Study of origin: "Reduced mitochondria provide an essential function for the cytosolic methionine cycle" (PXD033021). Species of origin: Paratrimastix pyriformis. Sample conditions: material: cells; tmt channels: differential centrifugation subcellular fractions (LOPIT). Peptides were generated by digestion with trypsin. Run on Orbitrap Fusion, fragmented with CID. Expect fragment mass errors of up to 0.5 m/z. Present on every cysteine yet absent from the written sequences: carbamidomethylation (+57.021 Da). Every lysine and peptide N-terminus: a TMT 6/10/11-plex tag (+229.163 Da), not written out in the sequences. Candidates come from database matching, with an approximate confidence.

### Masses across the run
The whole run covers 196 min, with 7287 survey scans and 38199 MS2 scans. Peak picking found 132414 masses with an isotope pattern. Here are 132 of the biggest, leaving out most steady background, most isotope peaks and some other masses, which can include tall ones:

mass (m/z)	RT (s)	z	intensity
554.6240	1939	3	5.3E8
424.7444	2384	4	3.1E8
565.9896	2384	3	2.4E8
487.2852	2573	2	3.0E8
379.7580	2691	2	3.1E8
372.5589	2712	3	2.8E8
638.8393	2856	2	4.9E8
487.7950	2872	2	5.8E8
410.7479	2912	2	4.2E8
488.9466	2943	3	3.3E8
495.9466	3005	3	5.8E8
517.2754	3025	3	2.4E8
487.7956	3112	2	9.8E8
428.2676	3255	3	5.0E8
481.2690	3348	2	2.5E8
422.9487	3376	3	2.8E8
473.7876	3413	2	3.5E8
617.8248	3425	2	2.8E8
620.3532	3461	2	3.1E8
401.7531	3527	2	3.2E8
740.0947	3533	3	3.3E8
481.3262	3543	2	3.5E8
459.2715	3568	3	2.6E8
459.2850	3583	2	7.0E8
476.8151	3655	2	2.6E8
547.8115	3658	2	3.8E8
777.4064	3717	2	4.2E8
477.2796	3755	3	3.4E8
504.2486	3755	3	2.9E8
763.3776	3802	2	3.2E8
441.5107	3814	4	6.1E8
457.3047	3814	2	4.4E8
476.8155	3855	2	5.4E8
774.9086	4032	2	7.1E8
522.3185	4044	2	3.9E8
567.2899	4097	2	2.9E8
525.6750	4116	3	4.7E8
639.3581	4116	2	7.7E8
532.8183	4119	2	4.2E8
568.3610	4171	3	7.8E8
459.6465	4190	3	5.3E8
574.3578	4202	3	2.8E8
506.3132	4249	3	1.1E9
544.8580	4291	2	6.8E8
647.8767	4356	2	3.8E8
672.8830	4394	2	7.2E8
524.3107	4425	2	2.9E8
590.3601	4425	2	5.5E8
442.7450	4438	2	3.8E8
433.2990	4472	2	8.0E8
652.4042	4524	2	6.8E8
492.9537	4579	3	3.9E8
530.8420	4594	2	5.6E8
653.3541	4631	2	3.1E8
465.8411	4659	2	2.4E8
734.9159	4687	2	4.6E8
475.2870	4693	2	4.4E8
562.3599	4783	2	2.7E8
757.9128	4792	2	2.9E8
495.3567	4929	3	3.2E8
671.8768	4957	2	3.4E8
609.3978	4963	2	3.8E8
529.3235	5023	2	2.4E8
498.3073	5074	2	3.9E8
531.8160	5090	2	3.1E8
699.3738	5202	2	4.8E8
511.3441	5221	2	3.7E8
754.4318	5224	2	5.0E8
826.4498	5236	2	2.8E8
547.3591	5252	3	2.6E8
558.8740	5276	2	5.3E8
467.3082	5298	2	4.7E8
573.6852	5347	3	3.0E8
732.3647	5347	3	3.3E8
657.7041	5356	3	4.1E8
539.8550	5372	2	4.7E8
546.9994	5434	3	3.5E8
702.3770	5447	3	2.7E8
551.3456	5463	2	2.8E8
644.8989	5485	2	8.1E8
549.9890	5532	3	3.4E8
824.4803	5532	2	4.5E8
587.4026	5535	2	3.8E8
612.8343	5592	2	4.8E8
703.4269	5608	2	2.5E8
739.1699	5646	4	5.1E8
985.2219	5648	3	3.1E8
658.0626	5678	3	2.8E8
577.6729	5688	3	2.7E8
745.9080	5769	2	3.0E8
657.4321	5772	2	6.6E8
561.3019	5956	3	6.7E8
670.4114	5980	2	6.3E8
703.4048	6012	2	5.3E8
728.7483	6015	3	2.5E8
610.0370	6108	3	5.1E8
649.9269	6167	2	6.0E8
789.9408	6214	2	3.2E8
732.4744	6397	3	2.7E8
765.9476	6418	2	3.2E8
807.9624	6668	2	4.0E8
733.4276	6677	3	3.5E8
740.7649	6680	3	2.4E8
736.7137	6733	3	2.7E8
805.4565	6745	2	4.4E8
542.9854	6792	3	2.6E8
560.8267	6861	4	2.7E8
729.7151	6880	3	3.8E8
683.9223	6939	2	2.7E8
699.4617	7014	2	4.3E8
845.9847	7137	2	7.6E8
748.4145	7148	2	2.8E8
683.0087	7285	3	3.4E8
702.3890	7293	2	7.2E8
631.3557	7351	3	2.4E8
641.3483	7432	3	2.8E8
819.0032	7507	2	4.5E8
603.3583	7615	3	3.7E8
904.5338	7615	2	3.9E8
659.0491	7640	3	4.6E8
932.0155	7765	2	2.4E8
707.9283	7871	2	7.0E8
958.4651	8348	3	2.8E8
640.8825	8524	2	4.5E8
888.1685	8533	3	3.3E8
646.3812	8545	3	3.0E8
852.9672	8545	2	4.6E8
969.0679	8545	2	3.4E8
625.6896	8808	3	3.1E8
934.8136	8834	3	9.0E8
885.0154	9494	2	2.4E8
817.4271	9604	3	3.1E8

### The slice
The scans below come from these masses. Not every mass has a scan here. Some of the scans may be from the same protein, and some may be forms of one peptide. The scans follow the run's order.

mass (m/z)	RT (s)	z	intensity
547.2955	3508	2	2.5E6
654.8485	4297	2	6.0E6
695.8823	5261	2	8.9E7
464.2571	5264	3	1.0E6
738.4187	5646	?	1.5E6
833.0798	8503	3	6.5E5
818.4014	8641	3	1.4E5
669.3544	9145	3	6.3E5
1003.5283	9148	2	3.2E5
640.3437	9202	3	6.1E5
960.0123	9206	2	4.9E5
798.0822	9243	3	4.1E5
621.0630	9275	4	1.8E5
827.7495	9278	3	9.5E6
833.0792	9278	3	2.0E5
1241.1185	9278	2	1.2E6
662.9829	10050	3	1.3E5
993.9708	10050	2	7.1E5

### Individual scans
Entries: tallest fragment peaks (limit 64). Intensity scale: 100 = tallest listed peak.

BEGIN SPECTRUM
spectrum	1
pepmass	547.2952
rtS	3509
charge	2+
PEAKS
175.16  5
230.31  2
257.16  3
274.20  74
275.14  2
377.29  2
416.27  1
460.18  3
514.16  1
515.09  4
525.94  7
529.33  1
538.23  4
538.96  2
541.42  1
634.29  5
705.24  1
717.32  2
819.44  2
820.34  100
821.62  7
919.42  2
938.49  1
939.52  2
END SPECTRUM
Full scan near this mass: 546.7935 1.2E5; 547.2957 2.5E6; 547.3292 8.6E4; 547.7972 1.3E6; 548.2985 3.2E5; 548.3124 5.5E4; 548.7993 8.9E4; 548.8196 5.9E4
Ion assignments:
mz,ion
175.16,y1
274.20,y2
460.18,y4
634.29,b4
820.34,b6
919.42,b7
257.16,y2-NH3
538.23,precursor-H2O^2
Candidate sequences:
- FAGEADVR	99%

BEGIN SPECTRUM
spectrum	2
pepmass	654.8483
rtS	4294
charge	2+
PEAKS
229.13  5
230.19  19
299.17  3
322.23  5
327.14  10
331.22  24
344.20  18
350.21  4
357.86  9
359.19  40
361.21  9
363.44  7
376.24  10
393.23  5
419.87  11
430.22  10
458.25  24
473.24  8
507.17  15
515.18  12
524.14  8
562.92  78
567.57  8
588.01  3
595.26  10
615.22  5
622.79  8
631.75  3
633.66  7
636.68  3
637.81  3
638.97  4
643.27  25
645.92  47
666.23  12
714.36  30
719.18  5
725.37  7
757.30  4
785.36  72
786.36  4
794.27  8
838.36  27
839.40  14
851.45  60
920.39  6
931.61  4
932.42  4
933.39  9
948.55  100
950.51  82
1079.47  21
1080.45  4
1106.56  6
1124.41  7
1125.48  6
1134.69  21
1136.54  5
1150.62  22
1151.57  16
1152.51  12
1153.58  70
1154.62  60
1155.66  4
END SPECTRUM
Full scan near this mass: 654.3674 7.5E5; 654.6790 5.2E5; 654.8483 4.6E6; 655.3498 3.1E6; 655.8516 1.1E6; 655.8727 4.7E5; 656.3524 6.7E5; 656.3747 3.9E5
Ion assignments:
mz,ion
361.21,y2
524.14,y3
595.26,y4
666.23,y5
794.27,y6
851.45,y7
950.51,y8
359.19,b1
458.25,b2
515.18,b3
643.27,b4
714.36,b5
785.36,b6
948.55,b7
1134.69,b8
344.20,y2-NH3
507.17,y3-NH3
932.42,y8-H2O
933.39,y8-NH3
331.22,a1
430.22,a2
920.39,a7
1106.56,a8
645.92,precursor-H2O^2
786.36,b6 13C
Candidate sequences:
- EVGQAAYWR	99%

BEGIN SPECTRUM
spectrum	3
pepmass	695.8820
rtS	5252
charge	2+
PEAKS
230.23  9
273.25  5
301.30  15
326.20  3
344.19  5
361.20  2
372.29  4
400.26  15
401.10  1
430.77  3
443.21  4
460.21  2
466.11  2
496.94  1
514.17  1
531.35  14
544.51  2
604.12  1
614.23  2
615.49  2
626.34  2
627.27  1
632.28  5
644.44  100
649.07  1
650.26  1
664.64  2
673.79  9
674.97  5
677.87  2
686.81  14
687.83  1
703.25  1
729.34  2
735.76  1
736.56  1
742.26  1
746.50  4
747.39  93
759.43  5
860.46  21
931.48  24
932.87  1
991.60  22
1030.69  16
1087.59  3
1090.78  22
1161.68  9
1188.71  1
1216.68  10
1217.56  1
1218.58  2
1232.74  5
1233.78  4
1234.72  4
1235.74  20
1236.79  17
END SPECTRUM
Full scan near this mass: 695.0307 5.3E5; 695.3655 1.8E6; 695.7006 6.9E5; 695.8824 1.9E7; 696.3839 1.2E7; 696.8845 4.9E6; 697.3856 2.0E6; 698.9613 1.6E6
Ion assignments:
mz,ion
361.20,y3
460.21,y4
644.44,y6
759.43,y7
430.77,y8^2
991.60,y9
1090.78,y10
301.30,b1
400.26,b2
632.28,b4
747.39,b5
931.48,b7
1030.69,b8
1087.59,b9
1216.68,b10
344.19,y3-NH3
443.21,y4-NH3
614.23,b4-H2O
729.34,b5-H2O
273.25,a1
372.29,a2
531.35,b3 or y5
860.46,y8 or b6
686.81,precursor-H2O^2
401.10,b2 13C
1217.56,b10 13C
Candidate sequences:
- AVMTDLAVGER	99%

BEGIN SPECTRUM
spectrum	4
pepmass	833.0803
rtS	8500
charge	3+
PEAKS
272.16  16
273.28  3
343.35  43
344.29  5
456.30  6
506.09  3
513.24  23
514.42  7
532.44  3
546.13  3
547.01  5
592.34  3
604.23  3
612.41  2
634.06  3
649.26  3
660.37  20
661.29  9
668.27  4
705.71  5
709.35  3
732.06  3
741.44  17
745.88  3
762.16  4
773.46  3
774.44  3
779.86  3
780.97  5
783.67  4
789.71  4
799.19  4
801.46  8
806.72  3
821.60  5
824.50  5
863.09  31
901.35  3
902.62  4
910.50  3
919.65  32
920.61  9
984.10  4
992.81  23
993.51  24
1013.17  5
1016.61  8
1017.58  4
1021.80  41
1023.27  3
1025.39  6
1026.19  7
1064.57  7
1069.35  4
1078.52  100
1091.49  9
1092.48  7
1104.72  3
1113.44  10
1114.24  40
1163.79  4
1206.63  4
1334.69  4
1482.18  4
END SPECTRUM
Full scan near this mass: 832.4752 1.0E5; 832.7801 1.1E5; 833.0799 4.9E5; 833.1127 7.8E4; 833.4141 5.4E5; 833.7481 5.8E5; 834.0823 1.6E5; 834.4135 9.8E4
Ion assignments:
mz,ion
272.16,y2
343.35,y3
456.30,y4
513.24,y5
660.37,y6
773.46,y7
1016.61,y10
649.26,b4
1091.49,b8
1206.63,b9
1334.69,b10
741.44,b11^2
863.09,b14^2
919.65,b15^2
992.81,b16^2
1021.80,b17^2
1113.44,b19^2
910.50,b15-H2O^2
984.10,b16-H2O^2
514.42,y5 13C
661.29,y6 13C
1017.58,y10 13C
1092.48,b8 13C
Candidate sequences:
- QSGM(+15.99)LDDVDQFDAGLFGIAPR	99%

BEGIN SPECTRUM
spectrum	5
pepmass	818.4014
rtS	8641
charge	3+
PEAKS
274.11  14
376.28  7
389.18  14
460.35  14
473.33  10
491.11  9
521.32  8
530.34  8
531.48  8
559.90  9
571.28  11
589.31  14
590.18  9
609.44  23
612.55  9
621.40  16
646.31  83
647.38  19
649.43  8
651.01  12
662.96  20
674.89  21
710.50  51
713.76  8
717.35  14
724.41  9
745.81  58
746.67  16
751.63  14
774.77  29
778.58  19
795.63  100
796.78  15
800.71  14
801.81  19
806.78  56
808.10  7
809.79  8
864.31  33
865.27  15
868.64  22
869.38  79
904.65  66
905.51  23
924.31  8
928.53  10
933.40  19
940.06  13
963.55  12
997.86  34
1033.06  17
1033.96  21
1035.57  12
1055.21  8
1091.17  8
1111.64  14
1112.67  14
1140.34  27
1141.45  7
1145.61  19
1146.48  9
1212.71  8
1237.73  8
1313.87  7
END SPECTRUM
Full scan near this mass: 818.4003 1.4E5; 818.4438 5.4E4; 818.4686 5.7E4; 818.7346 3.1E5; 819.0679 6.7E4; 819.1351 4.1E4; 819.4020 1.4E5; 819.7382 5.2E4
Ion assignments:
mz,ion
274.11,y2
389.18,y3
460.35,y4
589.31,y5
646.31,y6
717.35,y7
864.31,y8
963.55,y9
778.58,b5
674.89,b11^2
710.50,b12^2
745.81,b13^2
795.63,b14^2
869.38,b15^2
904.65,b16^2
933.40,b17^2
997.86,b18^2
1033.06,b19^2
1140.34,b21^2
571.28,y5-H2O
647.38,y6 13C
865.27,y8 13C
Candidate sequences:
- LMGSCPGEGVMAAVFAGEADVR	90%

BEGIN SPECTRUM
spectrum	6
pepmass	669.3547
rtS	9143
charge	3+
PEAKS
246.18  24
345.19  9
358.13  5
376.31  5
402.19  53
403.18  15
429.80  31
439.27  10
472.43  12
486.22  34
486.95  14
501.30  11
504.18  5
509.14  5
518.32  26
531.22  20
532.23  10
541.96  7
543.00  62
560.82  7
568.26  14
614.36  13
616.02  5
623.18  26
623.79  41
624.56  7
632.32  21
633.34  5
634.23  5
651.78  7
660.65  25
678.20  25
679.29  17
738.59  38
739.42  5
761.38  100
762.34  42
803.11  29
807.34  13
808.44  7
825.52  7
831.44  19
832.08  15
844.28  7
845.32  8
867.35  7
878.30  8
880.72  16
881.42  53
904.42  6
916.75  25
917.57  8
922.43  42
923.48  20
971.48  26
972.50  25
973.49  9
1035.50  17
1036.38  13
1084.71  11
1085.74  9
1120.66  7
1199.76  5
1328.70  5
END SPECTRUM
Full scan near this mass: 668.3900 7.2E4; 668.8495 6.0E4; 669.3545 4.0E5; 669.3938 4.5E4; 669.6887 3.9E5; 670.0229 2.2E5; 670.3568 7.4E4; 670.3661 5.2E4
Ion assignments:
mz,ion
246.18,y2
345.19,y3
402.19,y4
531.22,y5
678.20,y6
807.34,y7
922.43,y8
1035.50,y9
518.32,y9^2
623.79,y11^2
845.32,y15^2
501.30,b3
632.32,b4
761.38,b5
429.80,b6^2
971.48,b7
486.22,b7^2
1084.71,b8
543.00,b8^2
1199.76,b9
1328.70,b10
738.59,b11^2
803.11,b12^2
831.44,b13^2
881.42,b14^2
916.75,b15^2
904.42,y8-H2O
509.14,y9-H2O^2
614.36,b4-H2O or y11-H2O^2
403.18,y4 13C
633.34,b4 13C
762.34,b5 13C
808.44,y7 13C
923.48,y8 13C
1036.38,y9 13C
1085.74,b8 13C
Candidate sequences:
- SALMEPILDEFEGVAR	99%

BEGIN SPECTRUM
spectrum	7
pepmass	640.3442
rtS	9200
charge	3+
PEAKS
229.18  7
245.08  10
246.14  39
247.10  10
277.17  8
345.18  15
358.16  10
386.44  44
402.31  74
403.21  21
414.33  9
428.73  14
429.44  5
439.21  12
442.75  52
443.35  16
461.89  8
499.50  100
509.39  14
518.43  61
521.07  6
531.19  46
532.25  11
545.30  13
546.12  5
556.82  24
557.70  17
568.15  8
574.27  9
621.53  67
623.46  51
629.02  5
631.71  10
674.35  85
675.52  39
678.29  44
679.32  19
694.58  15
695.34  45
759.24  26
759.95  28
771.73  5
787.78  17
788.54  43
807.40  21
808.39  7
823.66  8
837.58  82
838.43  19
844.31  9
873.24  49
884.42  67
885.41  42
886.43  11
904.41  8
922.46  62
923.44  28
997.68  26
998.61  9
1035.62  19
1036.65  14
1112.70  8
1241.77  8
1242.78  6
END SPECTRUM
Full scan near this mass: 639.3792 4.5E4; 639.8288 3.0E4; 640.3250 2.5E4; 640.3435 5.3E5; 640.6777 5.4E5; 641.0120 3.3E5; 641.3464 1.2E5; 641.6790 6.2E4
Against scan 6, this peptide measures about 87.03 Da lighter. Shared peaks include that scan's y4, y5, y6, y7, y8, y9, y9^2 and y11^2. Shifted by that mass: that scan's b3 to 414.33 (b2 here), b4 to 545.30 (b3 here), b5 to 674.35 (b4 here), b7 to 884.42 (b6 here), b8 to 997.68 (b7 here).
Ion assignments:
mz,ion
246.14,y2
345.18,y3
402.31,y4
531.19,y5
678.29,y6
807.40,y7
922.46,y8
461.89,y8^2
1035.62,y9
518.43,y9^2
623.46,y11^2
414.33,b2
545.30,b3
674.35,b4
884.42,b6
997.68,b7
499.50,b7^2
1112.70,b8
556.82,b8^2
1241.77,b9
621.53,b9^2
695.34,b10^2
759.24,b11^2
787.78,b12^2
837.58,b13^2
873.24,b14^2
229.18,y2-NH3
509.39,y9-H2O^2
386.44,a2 or b5^2
403.21,y4 13C
532.25,y5 13C
546.12,b3 13C
675.52,b4 13C
679.32,y6 13C
808.39,y7 13C
885.41,b6 13C
923.44,y8 13C
998.61,b7 13C
1036.65,y9 13C
1242.78,b9 13C
Candidate sequences:
- ALMEPILDEFEGVAR	99%

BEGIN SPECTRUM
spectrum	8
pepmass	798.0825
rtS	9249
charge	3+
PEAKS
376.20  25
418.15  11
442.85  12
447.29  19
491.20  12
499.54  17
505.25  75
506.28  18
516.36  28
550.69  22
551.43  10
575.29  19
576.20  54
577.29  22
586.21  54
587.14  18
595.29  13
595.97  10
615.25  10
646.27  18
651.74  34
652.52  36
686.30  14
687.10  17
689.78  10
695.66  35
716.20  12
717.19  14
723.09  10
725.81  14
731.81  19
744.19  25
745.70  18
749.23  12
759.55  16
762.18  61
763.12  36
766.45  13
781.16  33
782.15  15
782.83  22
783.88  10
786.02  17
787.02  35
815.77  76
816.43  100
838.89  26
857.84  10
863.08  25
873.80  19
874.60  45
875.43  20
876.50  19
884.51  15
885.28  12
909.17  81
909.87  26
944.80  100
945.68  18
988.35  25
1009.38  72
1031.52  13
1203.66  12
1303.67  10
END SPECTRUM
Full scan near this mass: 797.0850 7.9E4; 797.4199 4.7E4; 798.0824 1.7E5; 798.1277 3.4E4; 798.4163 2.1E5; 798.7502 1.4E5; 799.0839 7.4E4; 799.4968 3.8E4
Ion assignments:
mz,ion
418.15,y3
505.25,y4
576.20,y5
762.18,y6
1203.66,y10
838.89,y15^2
716.20,b5
884.51,b7
1031.52,b8
595.29,b10^2
651.74,b11^2
695.66,b12^2
759.55,b13^2
816.43,b14^2
909.17,b15^2
944.80,b16^2
744.19,y6-H2O
586.21,b10-H2O^2
506.28,y4 13C
577.29,y5 13C
763.12,y6 13C
Candidate sequences:
- GLVCGPAFSALSQIWASQDR	99%

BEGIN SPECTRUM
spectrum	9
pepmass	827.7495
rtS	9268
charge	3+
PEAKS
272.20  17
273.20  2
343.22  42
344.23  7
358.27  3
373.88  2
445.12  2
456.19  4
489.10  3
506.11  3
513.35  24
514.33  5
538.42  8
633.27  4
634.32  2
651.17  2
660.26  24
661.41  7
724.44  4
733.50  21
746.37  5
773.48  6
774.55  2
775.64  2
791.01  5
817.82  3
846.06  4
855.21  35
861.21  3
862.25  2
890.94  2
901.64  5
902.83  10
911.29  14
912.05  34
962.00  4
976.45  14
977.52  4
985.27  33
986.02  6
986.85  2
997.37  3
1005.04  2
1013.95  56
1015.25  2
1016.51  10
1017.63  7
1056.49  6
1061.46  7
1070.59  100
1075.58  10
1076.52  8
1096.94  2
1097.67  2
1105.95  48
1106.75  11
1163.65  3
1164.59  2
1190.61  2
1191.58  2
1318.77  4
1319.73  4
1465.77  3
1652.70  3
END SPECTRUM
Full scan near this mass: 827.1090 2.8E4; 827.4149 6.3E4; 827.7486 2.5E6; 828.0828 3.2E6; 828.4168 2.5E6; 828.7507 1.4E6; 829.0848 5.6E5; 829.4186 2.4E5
Compared with scan 4, the neutral mass is about 15.99 Da lighter. The peaks in common include that scan's y2, y3, y4, y5, y7 and y10. Shifted by that mass, divided by the ion's charge: scan 4's b4 to 633.27, b8 to 1075.58, b9 to 1190.61, b10 to 1318.77, b11^2 to 733.50.
Ion assignments:
mz,ion
272.20,y2
343.22,y3
456.19,y4
513.35,y5
773.48,y7
901.64,y9
1016.51,y10
1163.65,y11
358.27,b1
633.27,b4
746.37,b5
976.45,b7
1075.58,b8
1190.61,b9
1318.77,b10
1465.77,b11
733.50,b11^2
791.01,b12^2
855.21,b14^2
911.29,b15^2
985.27,b16^2
1013.95,b17^2
1105.95,b19^2
724.44,b11-H2O^2
846.06,b14-H2O^2
660.26,y6 or b10^2
902.83,b15-H2O^2 or b15-NH3^2
514.33,y5 13C
634.32,b4 13C
774.55,y7 13C
977.52,b7 13C
1017.63,y10 13C
1076.52,b8 13C
1164.59,y11 13C
1319.73,b10 13C
Candidate sequences:
- QSGMLDDVDQFDAGLFGIAPR	99%

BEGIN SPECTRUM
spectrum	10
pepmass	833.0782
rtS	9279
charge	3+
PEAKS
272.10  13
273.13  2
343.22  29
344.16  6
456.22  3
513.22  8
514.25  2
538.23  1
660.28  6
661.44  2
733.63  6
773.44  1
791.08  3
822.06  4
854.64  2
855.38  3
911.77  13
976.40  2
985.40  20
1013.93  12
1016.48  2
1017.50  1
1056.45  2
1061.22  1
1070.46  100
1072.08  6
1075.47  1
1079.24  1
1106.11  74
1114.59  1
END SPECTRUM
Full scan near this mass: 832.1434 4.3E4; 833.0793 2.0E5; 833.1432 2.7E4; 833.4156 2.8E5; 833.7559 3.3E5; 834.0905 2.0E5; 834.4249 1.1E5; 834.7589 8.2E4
Same precursor as scan 4, but 13 min later. Recurring here: that scan's y2, y3, y4, y5, y6, y7 and y10.
Ion assignments:
mz,ion
272.10,y2
343.22,y3
456.22,y4
513.22,y5
660.28,y6
773.44,y7
1016.48,y10
1070.46,y20^2
514.25,y5 13C
661.44,y6 13C
1017.50,y10 13C
Candidate sequences:
- QSGM(+15.99)LDDVDQFDAGLFGIAPR	90%

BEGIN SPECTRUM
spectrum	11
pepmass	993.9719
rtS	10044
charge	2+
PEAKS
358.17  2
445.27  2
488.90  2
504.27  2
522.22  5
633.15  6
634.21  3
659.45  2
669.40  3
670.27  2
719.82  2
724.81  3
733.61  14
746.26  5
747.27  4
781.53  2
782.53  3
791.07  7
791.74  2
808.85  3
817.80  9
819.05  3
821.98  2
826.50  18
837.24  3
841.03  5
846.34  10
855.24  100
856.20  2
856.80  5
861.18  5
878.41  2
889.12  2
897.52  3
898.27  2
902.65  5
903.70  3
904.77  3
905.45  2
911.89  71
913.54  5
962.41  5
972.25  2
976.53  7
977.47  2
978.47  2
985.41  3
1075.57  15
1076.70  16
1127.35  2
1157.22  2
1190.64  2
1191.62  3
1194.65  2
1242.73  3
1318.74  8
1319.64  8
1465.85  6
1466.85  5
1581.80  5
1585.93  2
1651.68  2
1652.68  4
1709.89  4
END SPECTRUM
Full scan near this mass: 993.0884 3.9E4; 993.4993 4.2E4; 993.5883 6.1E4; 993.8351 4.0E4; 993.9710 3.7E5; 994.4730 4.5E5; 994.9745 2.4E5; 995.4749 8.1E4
Against scan 9, this peptide measures about 494.30 Da lighter. Recurring here: scan 9's b1, b4, b5, b7, b8, b9, b10 and b11. Moved by the same mass: scan 9's y10 to 522.22 (y5 here), y11 to 669.40 (y6 here).
Ion assignments:
mz,ion
522.22,y5
669.40,y6
358.17,b1
445.27,b2
633.15,b4
746.26,b5
976.53,b7
1075.57,b8
1190.64,b9
1318.74,b10
1465.85,b11
1651.68,b13
504.27,y5-H2O
670.27,y6 13C
977.47,b7 13C
1466.85,b11 13C
Candidate sequences:
- QSGMLDDVDQFDAGLF	90%

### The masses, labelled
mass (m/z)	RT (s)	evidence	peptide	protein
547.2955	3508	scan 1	FAGEADVR	Narbonolide/10-deoxymethynolide synthase PikA1 (A0ABQ8U9J5)
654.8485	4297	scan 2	EVGQAAYWR	Narbonolide/10-deoxymethynolide synthase PikA1 (A0ABQ8U9J5)
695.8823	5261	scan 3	AVMTDLAVGER	Narbonolide/10-deoxymethynolide synthase PikA1 (A0ABQ8U9J5)
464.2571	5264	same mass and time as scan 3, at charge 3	AVMTDLAVGER	Narbonolide/10-deoxymethynolide synthase PikA1 (A0ABQ8U9J5)
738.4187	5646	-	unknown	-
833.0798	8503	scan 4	QSGM(+15.99)LDDVDQFDAGLFGIAPR	Narbonolide/10-deoxymethynolide synthase PikA1 (A0ABQ8U9J5)
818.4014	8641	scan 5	LMGSCPGEGVMAAVFAGEADVR	Narbonolide/10-deoxymethynolide synthase PikA1 (A0ABQ8U9J5)
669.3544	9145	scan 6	SALMEPILDEFEGVAR	Narbonolide/10-deoxymethynolide synthase PikA1 (A0ABQ8U9J5)
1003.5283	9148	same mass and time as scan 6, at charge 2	SALMEPILDEFEGVAR	Narbonolide/10-deoxymethynolide synthase PikA1 (A0ABQ8U9J5)
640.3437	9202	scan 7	ALMEPILDEFEGVAR	Narbonolide/10-deoxymethynolide synthase PikA1 (A0ABQ8U9J5)
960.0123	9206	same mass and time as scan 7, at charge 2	ALMEPILDEFEGVAR	Narbonolide/10-deoxymethynolide synthase PikA1 (A0ABQ8U9J5)
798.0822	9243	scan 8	GLVCGPAFSALSQIWASQDR	Narbonolide/10-deoxymethynolide synthase PikA1 (A0ABQ8U9J5)
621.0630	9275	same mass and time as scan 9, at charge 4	QSGMLDDVDQFDAGLFGIAPR	Narbonolide/10-deoxymethynolide synthase PikA1 (A0ABQ8U9J5)
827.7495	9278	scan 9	QSGMLDDVDQFDAGLFGIAPR	Narbonolide/10-deoxymethynolide synthase PikA1 (A0ABQ8U9J5)
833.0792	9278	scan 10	QSGM(+15.99)LDDVDQFDAGLFGIAPR	Narbonolide/10-deoxymethynolide synthase PikA1 (A0ABQ8U9J5)
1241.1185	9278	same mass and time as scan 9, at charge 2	QSGMLDDVDQFDAGLFGIAPR	Narbonolide/10-deoxymethynolide synthase PikA1 (A0ABQ8U9J5)
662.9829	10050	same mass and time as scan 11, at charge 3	QSGMLDDVDQFDAGLF	Narbonolide/10-deoxymethynolide synthase PikA1 (A0ABQ8U9J5)
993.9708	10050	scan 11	QSGMLDDVDQFDAGLF	Narbonolide/10-deoxymethynolide synthase PikA1 (A0ABQ8U9J5)

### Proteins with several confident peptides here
- Scans 1, 2, 3, 4, 5, 6, 7, 8, 9, 10 and 11: 9 peptides of Narbonolide/10-deoxymethynolide synthase PikA1 (PAPYR_8948, A0ABQ8U9J5). These scans cover residues 8596-8628, 8675-8690, 8716-8724, 8991-9010 and 9340-9360 of its 17079 residues.